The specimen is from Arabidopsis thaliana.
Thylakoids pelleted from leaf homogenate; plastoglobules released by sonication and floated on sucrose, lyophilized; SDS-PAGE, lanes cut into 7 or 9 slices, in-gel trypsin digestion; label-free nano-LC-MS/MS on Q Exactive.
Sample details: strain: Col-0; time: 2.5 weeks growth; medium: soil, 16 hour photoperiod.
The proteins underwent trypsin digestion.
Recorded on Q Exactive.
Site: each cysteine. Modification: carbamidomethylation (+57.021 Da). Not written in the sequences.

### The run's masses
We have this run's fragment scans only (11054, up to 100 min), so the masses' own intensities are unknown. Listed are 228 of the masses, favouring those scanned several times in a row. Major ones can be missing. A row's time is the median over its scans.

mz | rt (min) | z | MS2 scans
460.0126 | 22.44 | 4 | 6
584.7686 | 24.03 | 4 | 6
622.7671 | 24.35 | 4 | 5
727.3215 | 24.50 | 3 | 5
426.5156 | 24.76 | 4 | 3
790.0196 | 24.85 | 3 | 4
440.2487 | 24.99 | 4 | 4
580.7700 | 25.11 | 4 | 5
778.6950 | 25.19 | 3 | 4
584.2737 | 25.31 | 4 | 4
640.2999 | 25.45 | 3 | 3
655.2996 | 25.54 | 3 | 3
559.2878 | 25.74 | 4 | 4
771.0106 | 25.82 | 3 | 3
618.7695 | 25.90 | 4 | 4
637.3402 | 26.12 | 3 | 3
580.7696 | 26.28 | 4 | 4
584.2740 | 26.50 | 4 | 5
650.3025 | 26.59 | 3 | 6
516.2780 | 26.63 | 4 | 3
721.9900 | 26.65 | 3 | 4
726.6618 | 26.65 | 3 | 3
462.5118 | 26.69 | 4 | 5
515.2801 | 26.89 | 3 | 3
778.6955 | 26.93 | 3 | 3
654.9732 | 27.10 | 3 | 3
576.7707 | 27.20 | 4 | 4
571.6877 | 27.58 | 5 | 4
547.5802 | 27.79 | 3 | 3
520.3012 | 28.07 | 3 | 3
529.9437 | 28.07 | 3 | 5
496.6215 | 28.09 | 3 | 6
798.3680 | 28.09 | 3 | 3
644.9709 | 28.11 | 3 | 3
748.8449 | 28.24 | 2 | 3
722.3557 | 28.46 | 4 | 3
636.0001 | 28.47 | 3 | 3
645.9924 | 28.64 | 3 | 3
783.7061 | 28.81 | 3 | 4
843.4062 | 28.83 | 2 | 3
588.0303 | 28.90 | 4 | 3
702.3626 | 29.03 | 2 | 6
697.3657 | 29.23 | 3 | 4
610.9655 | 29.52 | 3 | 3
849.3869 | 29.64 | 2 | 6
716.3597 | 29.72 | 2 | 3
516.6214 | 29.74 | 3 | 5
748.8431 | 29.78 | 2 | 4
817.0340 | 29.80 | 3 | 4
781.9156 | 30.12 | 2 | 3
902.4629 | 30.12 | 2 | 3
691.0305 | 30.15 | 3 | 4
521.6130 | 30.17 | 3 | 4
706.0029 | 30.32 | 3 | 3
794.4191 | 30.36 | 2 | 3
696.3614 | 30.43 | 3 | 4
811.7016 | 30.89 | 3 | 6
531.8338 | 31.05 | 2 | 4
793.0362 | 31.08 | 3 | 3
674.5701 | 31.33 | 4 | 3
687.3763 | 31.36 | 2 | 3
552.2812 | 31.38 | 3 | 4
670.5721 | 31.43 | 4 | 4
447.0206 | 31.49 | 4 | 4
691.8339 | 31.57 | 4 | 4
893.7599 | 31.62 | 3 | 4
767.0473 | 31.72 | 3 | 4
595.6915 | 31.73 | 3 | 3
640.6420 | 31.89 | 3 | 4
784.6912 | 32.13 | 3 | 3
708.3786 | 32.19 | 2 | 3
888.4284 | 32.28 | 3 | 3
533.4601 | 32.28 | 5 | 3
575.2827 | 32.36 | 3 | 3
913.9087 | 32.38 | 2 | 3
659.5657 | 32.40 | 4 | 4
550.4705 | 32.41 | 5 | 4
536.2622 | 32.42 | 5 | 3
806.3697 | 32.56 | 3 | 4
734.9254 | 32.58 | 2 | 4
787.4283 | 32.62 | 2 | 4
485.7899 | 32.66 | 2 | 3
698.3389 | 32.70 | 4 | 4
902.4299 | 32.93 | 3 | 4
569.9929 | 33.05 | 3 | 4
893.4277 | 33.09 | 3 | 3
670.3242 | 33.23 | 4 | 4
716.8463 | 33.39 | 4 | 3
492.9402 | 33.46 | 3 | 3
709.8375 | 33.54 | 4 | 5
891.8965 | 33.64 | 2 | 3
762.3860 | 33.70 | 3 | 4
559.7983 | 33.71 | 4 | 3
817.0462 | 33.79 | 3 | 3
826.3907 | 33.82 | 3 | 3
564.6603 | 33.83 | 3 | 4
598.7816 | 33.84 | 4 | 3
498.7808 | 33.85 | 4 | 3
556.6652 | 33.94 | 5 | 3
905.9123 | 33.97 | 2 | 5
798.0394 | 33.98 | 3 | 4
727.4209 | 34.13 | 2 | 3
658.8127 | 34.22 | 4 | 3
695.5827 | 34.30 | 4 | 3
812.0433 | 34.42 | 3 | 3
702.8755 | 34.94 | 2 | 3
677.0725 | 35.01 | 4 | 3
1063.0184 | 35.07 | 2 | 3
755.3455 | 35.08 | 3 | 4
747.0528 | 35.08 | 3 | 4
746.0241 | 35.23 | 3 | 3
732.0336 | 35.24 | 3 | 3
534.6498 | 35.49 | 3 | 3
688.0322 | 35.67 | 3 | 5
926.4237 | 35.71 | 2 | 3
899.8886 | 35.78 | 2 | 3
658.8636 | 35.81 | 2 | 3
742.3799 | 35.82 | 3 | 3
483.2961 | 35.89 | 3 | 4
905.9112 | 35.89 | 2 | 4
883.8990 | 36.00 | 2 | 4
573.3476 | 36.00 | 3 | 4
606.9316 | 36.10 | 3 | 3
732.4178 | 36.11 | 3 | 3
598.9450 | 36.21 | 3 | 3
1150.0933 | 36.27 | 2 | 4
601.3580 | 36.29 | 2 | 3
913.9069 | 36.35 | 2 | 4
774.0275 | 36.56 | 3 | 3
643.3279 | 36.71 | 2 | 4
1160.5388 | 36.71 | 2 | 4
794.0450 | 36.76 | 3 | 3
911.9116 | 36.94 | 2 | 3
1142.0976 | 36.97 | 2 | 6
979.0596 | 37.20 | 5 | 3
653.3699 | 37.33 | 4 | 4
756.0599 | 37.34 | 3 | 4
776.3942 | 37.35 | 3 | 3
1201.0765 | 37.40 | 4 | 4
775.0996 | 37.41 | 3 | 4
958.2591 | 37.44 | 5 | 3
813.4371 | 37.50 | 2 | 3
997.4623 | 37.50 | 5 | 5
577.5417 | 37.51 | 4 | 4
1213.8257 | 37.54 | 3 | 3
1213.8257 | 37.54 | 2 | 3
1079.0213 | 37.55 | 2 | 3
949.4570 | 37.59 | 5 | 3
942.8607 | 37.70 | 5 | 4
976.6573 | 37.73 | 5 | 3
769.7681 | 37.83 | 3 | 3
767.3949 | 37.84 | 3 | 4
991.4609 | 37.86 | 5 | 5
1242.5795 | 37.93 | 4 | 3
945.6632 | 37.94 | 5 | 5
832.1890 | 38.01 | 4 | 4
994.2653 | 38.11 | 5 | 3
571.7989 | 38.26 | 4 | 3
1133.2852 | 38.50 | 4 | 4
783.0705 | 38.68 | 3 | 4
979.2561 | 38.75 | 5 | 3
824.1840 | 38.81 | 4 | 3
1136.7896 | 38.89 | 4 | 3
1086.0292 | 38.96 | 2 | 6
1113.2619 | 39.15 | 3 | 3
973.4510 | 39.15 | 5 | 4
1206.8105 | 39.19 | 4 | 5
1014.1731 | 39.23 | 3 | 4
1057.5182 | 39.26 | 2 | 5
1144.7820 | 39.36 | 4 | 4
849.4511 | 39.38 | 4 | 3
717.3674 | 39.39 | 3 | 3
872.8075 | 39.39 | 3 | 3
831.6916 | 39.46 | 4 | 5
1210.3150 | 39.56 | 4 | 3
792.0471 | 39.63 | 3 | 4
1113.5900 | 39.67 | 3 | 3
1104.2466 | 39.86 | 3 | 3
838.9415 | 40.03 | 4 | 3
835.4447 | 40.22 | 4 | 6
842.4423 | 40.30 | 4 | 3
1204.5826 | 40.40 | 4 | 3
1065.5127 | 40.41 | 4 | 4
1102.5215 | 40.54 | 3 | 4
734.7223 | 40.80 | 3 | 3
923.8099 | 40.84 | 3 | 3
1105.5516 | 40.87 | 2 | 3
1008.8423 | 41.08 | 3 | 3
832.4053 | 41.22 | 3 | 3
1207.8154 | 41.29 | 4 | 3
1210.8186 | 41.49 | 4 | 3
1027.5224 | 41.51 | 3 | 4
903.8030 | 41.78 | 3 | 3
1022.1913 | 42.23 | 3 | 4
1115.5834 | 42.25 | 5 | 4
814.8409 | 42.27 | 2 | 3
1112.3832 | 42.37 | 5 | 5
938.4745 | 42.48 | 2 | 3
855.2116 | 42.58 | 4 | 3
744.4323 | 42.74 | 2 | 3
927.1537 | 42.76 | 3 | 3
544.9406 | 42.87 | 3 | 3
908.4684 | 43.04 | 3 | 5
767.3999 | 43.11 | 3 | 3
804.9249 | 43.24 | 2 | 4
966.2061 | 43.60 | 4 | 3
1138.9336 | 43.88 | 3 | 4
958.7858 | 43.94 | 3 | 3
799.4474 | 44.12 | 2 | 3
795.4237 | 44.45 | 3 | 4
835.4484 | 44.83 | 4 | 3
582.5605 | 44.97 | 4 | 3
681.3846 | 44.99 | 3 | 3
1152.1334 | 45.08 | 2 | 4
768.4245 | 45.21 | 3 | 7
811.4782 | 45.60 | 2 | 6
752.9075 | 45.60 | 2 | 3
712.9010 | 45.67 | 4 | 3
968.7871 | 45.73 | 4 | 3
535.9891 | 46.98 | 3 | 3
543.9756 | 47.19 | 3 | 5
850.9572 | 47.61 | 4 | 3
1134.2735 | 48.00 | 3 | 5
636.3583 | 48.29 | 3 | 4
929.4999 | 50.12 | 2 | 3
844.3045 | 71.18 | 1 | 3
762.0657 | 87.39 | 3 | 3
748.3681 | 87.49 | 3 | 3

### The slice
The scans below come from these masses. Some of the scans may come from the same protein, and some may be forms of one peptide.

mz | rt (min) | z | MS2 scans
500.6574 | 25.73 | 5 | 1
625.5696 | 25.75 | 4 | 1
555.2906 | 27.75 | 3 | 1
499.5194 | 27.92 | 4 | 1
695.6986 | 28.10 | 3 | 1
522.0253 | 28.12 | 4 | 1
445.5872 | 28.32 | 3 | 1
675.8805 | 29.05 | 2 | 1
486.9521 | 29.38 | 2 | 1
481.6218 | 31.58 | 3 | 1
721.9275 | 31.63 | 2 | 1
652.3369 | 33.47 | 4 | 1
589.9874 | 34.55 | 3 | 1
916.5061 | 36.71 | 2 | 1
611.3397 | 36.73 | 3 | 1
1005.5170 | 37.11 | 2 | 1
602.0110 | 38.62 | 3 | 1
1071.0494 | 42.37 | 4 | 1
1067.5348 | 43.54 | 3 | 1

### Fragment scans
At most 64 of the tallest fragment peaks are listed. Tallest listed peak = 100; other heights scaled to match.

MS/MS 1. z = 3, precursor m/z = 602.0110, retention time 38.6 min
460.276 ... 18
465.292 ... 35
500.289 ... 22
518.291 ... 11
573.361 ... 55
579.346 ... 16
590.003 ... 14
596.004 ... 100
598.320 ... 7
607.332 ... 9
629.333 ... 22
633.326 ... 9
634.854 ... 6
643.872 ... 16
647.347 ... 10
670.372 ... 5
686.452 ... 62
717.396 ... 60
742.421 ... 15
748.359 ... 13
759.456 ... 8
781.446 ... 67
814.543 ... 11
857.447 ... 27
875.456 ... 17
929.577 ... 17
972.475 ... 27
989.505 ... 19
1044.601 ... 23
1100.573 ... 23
Suggested sequence: EIKFELDDKILEALK
Confidence: near certain, 99%
Peak identities:
| m/z | ion |
|---|---|
| 460.276 | y4+ |
| 465.292 | y8++ |
| 500.289 | b4-H2O+ |
| 518.291 | b4+ |
| 573.361 | y5+ |
| 579.346 | y10++ |
| 596.004 | prec-H2O+++ |
| 607.332 | b10-H2O++ |
| 629.333 | b5-H2O+ |
| 634.854 | y11-H2O++ |
| 643.872 | y11++ |
| 647.347 | b5+ |
| 686.452 | y6+ |
| 717.396 | y12++ |
| 742.421 | b6-H2O+ |
| 781.446 | y13++ |
| 814.543 | y7+ |
| 857.447 | b7-H2O+ |
| 875.456 | b7+ |
| 929.577 | y8+ |
| 972.475 | b8-H2O+ |
| 1044.601 | y9+ |
| 1100.573 | b9-H2O+ |

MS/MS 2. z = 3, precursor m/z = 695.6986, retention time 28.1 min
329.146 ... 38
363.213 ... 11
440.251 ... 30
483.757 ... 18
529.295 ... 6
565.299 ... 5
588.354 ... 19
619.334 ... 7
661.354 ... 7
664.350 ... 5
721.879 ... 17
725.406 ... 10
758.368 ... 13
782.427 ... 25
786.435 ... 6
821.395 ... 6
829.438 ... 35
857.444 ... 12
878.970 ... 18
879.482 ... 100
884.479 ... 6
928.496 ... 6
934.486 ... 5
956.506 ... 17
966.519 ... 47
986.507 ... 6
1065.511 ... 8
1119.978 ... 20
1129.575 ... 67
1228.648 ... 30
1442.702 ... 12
Suggested sequence: NDVVSKDVVYSPGHNLSVR
Confidence: near certain, 99%
Peak identities:
| m/z | ion |
|---|---|
| 329.146 | b3+ |
| 363.213 | y6++ |
| 440.251 | y8++ |
| 483.757 | y9++ |
| 565.299 | y10++ |
| 588.354 | y5+ |
| 664.350 | y12++ |
| 721.879 | y13++ |
| 725.406 | y6+ |
| 758.368 | b7+ |
| 782.427 | y7+ |
| 829.438 | y15++ |
| 857.444 | b8+ |
| 878.970 | y16++ |
| 879.482 | y8+ |
| 928.496 | y17++ |
| 956.506 | b9+ |
| 966.519 | y9+ |
| 1129.575 | y10+ |
| 1228.648 | y11+ |

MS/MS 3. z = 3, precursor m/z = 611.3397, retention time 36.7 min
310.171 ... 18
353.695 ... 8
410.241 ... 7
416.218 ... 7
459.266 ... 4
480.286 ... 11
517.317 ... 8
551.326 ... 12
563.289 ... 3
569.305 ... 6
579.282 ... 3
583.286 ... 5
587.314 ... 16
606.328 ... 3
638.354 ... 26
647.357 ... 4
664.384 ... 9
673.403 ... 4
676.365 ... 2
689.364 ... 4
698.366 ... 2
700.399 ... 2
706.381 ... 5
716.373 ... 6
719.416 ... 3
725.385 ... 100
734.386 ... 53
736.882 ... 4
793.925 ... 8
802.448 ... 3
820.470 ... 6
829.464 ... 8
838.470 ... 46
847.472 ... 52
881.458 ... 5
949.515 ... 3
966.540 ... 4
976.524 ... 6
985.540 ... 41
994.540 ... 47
Suggested sequence: SSGVKQFLFISSAGIYK
Confidence: near certain, 99%
Peak identities:
| m/z | ion |
|---|---|
| 480.286 | y4+ |
| 517.317 | internal KQFL |
| 551.326 | y5+ |
| 569.305 | b6-H2O+ |
| 587.314 | b6+ |
| 638.354 | y6+ |
| 716.373 | b7-H2O+ |
| 725.385 | y7+ |
| 734.386 | b7+ |
| 838.470 | y8+ |
| 847.472 | b8+ |
| 966.540 | a9+ |
| 976.524 | b9-H2O+ |
| 985.540 | y9+ |
| 994.540 | b9+ |

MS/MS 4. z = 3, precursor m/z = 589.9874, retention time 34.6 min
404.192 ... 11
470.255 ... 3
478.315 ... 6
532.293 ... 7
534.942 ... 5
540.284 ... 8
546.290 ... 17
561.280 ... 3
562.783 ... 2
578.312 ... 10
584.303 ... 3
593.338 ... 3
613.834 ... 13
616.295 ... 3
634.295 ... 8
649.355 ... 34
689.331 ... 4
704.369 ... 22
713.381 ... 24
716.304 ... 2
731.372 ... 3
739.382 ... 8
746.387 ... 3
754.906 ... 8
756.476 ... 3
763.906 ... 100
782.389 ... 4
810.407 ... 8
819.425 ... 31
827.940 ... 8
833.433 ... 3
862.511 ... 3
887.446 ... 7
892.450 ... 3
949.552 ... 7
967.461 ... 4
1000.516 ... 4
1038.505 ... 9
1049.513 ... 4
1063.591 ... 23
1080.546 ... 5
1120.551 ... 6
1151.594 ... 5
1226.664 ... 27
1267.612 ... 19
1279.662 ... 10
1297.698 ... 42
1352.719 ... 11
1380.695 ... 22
Suggested sequence: LQTQAYNSLRDAFLK
Confidence: near certain, 99%
Peak identities:
| m/z | ion |
|---|---|
| 532.293 | y9++ |
| 584.303 | prec-NH3+++ |
| 593.338 | y5+ |
| 613.834 | y10++ |
| 649.355 | y11++ |
| 704.369 | y12-H2O++ |
| 713.381 | y12++ |
| 754.906 | y13-H2O++ |
| 763.906 | y13++ |
| 819.425 | y14-NH3++ |
| 827.940 | y14++ |
| 862.511 | y7+ |
| 949.552 | y8+ |
| 1063.591 | y9+ |
| 1226.664 | y10+ |
| 1279.662 | y11-H2O+ |
| 1297.698 | y11+ |

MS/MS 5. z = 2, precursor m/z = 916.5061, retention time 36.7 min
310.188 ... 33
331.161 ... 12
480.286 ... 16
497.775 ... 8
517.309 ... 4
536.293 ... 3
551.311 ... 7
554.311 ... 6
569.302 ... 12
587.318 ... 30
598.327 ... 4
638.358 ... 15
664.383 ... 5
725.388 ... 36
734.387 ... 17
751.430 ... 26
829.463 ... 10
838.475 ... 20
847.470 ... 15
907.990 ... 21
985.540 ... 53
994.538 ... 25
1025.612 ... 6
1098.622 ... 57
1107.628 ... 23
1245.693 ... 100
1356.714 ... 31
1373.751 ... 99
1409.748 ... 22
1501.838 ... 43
The same neutral mass as scan 3, in a different charge state and at about the same time. The peaks in common include scan 3's b7+, b8+, b9+, y4+, y6+, y7+, y8+ and y9+.
Suggested sequence: SSGVKQFLFISSAGIYK
Confidence: near certain, 99%
Peak identities:
| m/z | ion |
|---|---|
| 331.161 | b4+ |
| 480.286 | y4+ |
| 497.775 | b9++ |
| 551.311 | y5+ |
| 554.311 | b10++ |
| 569.302 | b6-H2O+ |
| 587.318 | b6+ |
| 638.358 | y6+ |
| 725.388 | y7+ |
| 734.387 | b7+ |
| 751.430 | y13++ |
| 829.463 | y15++ |
| 838.475 | y8+ |
| 847.470 | b8+ |
| 907.990 | prec-NH3++ |
| 985.540 | y9+ |
| 994.538 | b9+ |
| 1098.622 | y10+ |
| 1107.628 | b10+ |
| 1245.693 | y11+ |
| 1356.714 | y12-NH3+ |
| 1373.751 | y12+ |
| 1409.748 | b14+ |
| 1501.838 | y13+ |

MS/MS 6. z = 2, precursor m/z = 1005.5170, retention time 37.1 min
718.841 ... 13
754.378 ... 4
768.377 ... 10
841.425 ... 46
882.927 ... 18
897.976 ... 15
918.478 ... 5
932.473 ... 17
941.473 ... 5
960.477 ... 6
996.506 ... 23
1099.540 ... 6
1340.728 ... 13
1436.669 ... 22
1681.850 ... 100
Suggested sequence: TNLPEDLKERFEEYVK
Confidence: very likely, 90%
Peak identities:
| m/z | ion |
|---|---|
| 841.425 | y13++ |
| 882.927 | b14++ |
| 897.976 | y14++ |
| 932.473 | b15++ |
| 996.506 | prec-H2O++ |
| 1099.540 | y8+ |
| 1340.728 | y10+ |
| 1681.850 | y13+ |

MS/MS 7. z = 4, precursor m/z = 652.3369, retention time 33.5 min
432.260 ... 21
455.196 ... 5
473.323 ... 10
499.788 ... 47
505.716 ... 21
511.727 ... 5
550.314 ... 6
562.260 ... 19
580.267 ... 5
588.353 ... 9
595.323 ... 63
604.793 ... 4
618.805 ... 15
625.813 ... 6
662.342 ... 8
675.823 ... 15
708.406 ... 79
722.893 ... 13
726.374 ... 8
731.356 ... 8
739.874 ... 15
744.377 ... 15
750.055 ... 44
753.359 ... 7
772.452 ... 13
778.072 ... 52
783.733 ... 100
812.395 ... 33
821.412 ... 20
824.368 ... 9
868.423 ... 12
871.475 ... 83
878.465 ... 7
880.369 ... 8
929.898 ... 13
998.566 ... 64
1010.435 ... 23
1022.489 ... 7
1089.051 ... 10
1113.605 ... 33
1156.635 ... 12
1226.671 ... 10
Suggested sequence: AWTAEENRHGDLLNKYLYLSGR
Confidence: very likely, 90%
Peak identities:
| m/z | ion |
|---|---|
| 432.260 | y4+ |
| 595.323 | y5+ |
| 708.406 | y6+ |
| 726.374 | y18+++ |
| 750.055 | y19+++ |
| 783.733 | y20+++ |
| 868.423 | b15++ |
| 871.475 | y7+ |
| 1089.051 | y18++ |
| 1113.605 | y9+ |
| 1226.671 | y10+ |

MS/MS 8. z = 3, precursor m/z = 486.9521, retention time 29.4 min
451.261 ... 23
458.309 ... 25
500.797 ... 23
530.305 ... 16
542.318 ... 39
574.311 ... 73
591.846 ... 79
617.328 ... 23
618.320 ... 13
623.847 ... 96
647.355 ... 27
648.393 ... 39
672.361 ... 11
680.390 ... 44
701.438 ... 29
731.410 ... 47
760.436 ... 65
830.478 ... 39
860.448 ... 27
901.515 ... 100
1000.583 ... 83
Suggested sequence: VLVM[Oxidation]VAEKDALVR
Confidence: near certain, 99%
Peak identities:
| m/z | ion |
|---|---|
| 451.261 | y8++ |
| 458.309 | y4+ |
| 500.797 | y9++ |
| 542.318 | y10-CH4SO++ |
| 574.311 | y10++ |
| 591.846 | y11-CH4SO++ |
| 623.847 | y11++ |
| 648.393 | y12-CH4SO++ |
| 680.390 | y12++ |
| 701.438 | y6+ |
| 830.478 | y7+ |
| 901.515 | y8+ |
| 1000.583 | y9+ |

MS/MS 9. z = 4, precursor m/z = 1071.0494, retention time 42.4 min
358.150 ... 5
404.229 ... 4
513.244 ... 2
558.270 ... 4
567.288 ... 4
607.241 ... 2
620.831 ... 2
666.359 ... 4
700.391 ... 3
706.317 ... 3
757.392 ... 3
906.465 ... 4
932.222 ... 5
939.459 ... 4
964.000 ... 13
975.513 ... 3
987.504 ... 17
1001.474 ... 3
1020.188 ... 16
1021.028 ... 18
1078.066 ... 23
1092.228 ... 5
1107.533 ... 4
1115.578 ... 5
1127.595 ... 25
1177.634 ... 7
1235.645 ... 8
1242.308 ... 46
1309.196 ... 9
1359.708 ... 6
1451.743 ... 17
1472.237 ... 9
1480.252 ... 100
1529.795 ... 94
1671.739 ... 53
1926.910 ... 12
Suggested sequence: TVWGNPANVANVVGGETFDVVLDNNGKDLDTVRPVVDWAK
Confidence: very likely, 90%
Peak identities:
| m/z | ion |
|---|---|
| 358.150 | internal WGN |
| 404.229 | y3+ |
| 558.270 | b5+ |
| 567.288 | internal PANVAN |
| 757.392 | y13++ |
| 939.459 | b9+ |
| 964.000 | y17++ |
| 1020.188 | y28+++ |
| 1078.066 | y19++ |
| 1107.533 | b11-NH3+ |
| 1127.595 | y20++ |
| 1451.743 | y26++ |
| 1480.252 | y27++ |
| 1529.795 | y28++ |

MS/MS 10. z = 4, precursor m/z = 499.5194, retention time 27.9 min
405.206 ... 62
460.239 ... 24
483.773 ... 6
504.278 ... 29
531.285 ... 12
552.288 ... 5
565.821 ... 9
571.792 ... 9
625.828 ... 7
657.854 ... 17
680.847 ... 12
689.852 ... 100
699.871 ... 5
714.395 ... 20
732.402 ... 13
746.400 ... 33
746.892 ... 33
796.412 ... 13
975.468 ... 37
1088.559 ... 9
Suggested sequence: M[Oxidation]KKPPFNRFSEIVSGGGK
Confidence: very likely, 90%
Peak identities:
| m/z | ion |
|---|---|
| 405.206 | y5+ |
| 460.239 | b11+++ |
| 504.278 | y6+ |
| 531.285 | y15+++ |
| 625.828 | y12++ |
| 680.847 | b11-H2O++ |
| 689.852 | b11++ |
| 746.400 | y8+ |
| 796.412 | y15++ |

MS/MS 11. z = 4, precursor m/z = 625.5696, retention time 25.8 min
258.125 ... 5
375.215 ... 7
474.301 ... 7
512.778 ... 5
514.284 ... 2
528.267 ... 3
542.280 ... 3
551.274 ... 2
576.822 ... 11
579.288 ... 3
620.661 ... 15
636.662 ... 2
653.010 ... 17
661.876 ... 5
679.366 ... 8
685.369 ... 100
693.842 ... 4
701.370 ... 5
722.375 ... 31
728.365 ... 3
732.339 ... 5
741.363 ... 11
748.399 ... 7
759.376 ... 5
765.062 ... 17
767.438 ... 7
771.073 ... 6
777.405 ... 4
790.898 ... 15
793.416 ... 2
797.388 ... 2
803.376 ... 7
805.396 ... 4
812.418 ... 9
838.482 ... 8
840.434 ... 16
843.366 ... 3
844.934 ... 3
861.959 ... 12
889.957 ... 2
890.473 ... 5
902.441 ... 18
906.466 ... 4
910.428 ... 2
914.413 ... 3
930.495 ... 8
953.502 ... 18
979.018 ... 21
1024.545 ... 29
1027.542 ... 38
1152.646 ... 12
Suggested sequence: STEQPPHVEGDAVKADAGHVVVEK
Confidence: near certain, 99%
Peak identities:
| m/z | ion |
|---|---|
| 375.215 | y7-H2O++ |
| 474.301 | y4+ |
| 512.778 | y10++ |
| 576.822 | y11++ |
| 620.661 | y18+++ |
| 653.010 | y19+++ |
| 661.876 | y13++ |
| 685.369 | y20+++ |
| 767.438 | y7+ |
| 771.073 | y22+++ |
| 812.418 | y16++ |
| 838.482 | y8+ |
| 861.959 | y17++ |
| 930.495 | y18++ |
| 953.502 | y9+ |
| 979.018 | y19++ |
| 1024.545 | y10+ |
| 1027.542 | y20++ |
| 1152.646 | y11+ |

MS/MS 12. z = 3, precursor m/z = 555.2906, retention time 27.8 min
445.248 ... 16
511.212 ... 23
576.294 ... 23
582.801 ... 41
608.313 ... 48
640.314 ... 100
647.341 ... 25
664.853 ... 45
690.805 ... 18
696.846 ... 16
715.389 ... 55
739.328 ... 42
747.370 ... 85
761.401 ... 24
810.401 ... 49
Suggested sequence: AVTLDGM[Oxidation]AKLCAAAAGK
Confidence: very likely, 90%
Peak identities:
| m/z | ion |
|---|---|
| 445.248 | y9++ |
| 582.801 | y12++ |
| 608.313 | y13-CH4SO++ |
| 640.314 | y13++ |
| 664.853 | y14-CH4SO++ |
| 696.846 | y14++ |
| 747.370 | y15++ |
| 761.401 | y8+ |

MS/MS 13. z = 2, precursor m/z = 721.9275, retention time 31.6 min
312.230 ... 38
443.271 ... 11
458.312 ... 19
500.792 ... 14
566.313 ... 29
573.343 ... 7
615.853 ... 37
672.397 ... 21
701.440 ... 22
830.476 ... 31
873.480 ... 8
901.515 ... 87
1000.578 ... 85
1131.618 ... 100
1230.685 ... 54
Relative to scan 8, the neutral mass is about 15.99 Da lighter. Shared peaks include that scan's y4+, y6+, y7+, y8+, y9+ and y9++. Shifted by that mass, divided by the ion's charge: that scan's y10++ to 566.313, y11++ to 615.853, y12++ to 672.397.
Suggested sequence: VLVMVAEKDALVR
Confidence: near certain, 99%
Peak identities:
| m/z | ion |
|---|---|
| 312.230 | b3+ |
| 443.271 | b4+ |
| 458.312 | y4+ |
| 500.792 | y9++ |
| 566.313 | y10++ |
| 573.343 | y5+ |
| 615.853 | y11++ |
| 672.397 | y12++ |
| 701.440 | y6+ |
| 830.476 | y7+ |
| 901.515 | y8+ |
| 1000.578 | y9+ |
| 1131.618 | y10+ |
| 1230.685 | y11+ |

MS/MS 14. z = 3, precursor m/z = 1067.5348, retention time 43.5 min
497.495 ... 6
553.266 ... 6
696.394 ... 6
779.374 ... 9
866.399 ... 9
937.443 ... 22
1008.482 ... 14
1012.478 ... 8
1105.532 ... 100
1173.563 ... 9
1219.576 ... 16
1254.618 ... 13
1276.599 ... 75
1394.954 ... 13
Suggested sequence: LGNALVQDPQMSPFLEALGNPAASEQFAER
Confidence: very likely, 90%
Peak identities:
| m/z | ion |
|---|---|
| 553.266 | y10++ |
| 779.374 | y6+ |
| 866.399 | y7+ |
| 937.443 | y8+ |
| 1008.482 | y9+ |
| 1105.532 | y10+ |
| 1219.576 | y11+ |
| 1254.618 | b12+ |
| 1276.599 | y12+ |

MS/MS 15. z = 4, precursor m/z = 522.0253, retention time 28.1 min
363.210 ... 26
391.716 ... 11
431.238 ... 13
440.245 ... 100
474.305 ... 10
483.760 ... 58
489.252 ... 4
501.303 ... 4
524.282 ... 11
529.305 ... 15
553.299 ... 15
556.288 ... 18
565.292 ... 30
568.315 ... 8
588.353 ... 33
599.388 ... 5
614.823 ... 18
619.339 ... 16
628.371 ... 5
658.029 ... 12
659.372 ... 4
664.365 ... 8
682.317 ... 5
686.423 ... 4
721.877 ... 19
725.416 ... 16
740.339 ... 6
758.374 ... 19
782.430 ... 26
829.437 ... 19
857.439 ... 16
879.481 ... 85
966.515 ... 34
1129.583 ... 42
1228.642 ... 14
The same neutral mass as scan 2, in a different charge state and at about the same time. Recurring here: scan 2's y9+, y9++, y10+, y10++, y11+, y12++, y13++ and y15++.
Suggested sequence: NDVVSKDVVYSPGHNLSVR
Confidence: near certain, 99%
Peak identities:
| m/z | ion |
|---|---|
| 363.210 | y6++ |
| 391.716 | y7++ |
| 431.238 | y8-H2O++ |
| 440.245 | y8++ |
| 474.305 | y4+ |
| 483.760 | y9++ |
| 524.282 | y14+++ |
| 553.299 | y15+++ |
| 556.288 | y10-H2O++ |
| 565.292 | y10++ |
| 588.353 | y5+ |
| 614.823 | y11++ |
| 619.339 | y17+++ |
| 664.365 | y12++ |
| 721.877 | y13++ |
| 725.416 | y6+ |
| 758.374 | b7+ |
| 782.430 | y7+ |
| 829.437 | y15++ |
| 857.439 | b8+ |
| 879.481 | y8+ |
| 966.515 | y9+ |
| 1129.583 | y10+ |
| 1228.642 | y11+ |

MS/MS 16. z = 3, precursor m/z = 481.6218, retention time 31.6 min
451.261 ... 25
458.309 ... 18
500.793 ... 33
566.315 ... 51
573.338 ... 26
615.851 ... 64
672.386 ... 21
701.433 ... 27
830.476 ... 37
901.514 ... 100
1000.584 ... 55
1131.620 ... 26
Same neutral mass as scan 13, in a different charge state and at about the same time. Recurring here: scan 13's y7+, y8+, y9+, y9++, y10+, y10++, y11++ and y12++.
Suggested sequence: VLVMVAEKDALVR
Confidence: near certain, 99%
Peak identities:
| m/z | ion |
|---|---|
| 451.261 | y8++ |
| 458.309 | y4+ |
| 500.793 | y9++ |
| 566.315 | y10++ |
| 573.338 | y5+ |
| 615.851 | y11++ |
| 672.386 | y12++ |
| 701.433 | y6+ |
| 830.476 | y7+ |
| 901.514 | y8+ |
| 1000.584 | y9+ |
| 1131.620 | y10+ |

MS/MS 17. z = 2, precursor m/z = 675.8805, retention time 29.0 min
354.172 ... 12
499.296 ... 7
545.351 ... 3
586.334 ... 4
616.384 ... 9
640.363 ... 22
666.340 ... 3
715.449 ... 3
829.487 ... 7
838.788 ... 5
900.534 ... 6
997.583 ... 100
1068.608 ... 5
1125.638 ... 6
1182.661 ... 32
Suggested sequence: APGGAPANVAIAVSR
Confidence: near certain, 99%
Peak identities:
| m/z | ion |
|---|---|
| 354.172 | b5+ |
| 499.296 | y10++ |
| 545.351 | y5+ |
| 616.384 | y6+ |
| 640.363 | y14++ |
| 715.449 | y7+ |
| 829.487 | y8+ |
| 900.534 | y9+ |
| 997.583 | y10+ |
| 1068.608 | y11+ |
| 1125.638 | y12+ |
| 1182.661 | y13+ |

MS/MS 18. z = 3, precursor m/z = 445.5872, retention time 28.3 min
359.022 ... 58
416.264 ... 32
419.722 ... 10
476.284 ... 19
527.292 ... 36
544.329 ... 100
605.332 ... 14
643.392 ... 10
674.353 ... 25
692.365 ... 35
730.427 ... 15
Suggested sequence: KALYESVQQLR
Confidence: near certain, 99%
Peak identities:
| m/z | ion |
|---|---|
| 416.264 | y3+ |
| 476.284 | b4+ |
| 527.292 | y4-NH3+ |
| 544.329 | y4+ |
| 605.332 | b5+ |
| 643.392 | y5+ |
| 674.353 | b6-H2O+ |
| 692.365 | b6+ |
| 730.427 | y6+ |

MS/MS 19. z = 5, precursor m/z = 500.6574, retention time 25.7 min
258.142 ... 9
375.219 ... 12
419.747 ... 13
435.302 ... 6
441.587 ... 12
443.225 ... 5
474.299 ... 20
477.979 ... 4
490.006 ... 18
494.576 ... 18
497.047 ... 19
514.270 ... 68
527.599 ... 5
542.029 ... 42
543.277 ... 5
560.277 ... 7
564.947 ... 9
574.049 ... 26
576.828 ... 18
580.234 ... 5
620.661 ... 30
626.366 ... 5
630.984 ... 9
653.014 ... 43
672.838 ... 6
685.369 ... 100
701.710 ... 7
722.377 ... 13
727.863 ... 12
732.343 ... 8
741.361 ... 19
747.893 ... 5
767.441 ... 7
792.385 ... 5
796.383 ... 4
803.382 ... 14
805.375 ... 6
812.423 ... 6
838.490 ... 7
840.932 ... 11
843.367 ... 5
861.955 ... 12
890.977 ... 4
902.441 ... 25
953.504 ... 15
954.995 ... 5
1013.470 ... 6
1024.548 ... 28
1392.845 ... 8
Same neutral mass as scan 11, at another charge and at about the same time. Shared peaks include scan 11's y9+, y10+, y11++, y16++, y17++, y18+++, y19+++ and y20+++.
Suggested sequence: STEQPPHVEGDAVKADAGHVVVEK
Confidence: near certain, 99%
Peak identities:
| m/z | ion |
|---|---|
| 258.142 | y2-H2O+ |
| 375.219 | y3+ |
| 419.747 | y8++ |
| 441.587 | y13+++ |
| 474.299 | y4+ |
| 497.047 | prec-H2O^5 |
| 576.828 | y11++ |
| 620.661 | y18+++ |
| 626.366 | y12++ |
| 653.014 | y19+++ |
| 685.369 | y20+++ |
| 747.893 | y15++ |
| 767.441 | y7+ |
| 812.423 | y16++ |
| 838.490 | y8+ |
| 861.955 | y17++ |
| 953.504 | y9+ |
| 1013.470 | b20++ |
| 1024.548 | y10+ |

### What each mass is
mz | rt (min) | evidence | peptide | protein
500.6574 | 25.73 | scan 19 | STEQPPHVEGDAVKADAGHVVVEK | CSP41A
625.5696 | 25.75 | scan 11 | STEQPPHVEGDAVKADAGHVVVEK | CSP41A
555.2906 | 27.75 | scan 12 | AVTLDGM[Oxidation]AKLCAAAAGK | CSP41A
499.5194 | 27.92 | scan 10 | M[Oxidation]KKPPFNRFSEIVSGGGK | CSP41A
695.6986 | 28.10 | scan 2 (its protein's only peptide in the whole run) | NDVVSKDVVYSPGHNLSVR | CXE4 (rests on one peptide)
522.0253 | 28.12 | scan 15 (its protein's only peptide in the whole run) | NDVVSKDVVYSPGHNLSVR | CXE4 (rests on one peptide)
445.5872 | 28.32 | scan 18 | KALYESVQQLR | HISN1B
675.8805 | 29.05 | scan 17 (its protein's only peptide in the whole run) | APGGAPANVAIAVSR | At2g31390 (or a close relative) (rests on one peptide)
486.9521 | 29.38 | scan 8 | VLVM[Oxidation]VAEKDALVR | CXE12 (or a close relative)
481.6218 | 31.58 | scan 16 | VLVMVAEKDALVR | CXE12 (or a close relative)
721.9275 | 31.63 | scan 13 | VLVMVAEKDALVR | CXE12 (or a close relative)
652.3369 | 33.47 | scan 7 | AWTAEENRHGDLLNKYLYLSGR | FAB2 (or a close relative)
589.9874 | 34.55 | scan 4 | LQTQAYNSLRDAFLK | ASPG1
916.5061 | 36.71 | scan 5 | SSGVKQFLFISSAGIYK | CSP41A
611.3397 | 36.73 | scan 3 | SSGVKQFLFISSAGIYK | CSP41A
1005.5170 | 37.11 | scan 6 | TNLPEDLKERFEEYVK | CSP41A
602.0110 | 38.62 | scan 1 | EIKFELDDKILEALK | CSP41A
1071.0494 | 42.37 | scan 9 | TVWGNPANVANVVGGETFDVVLDNNGKDLDTVRPVVDWAK | CSP41A
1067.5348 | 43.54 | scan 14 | LGNALVQDPQMSPFLEALGNPAASEQFAER | AKR2B

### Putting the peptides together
- Scans 1, 3, 5, 6, 9, 10, 11, 12 and 19: 7 peptides of Chloroplast stem-loop binding protein of 41 kDa a, chloroplastic (CSP41A, Q9LYA9). These scans cover residues 123-221, 305-321, 365-380 and 387-401 of its 406 residues.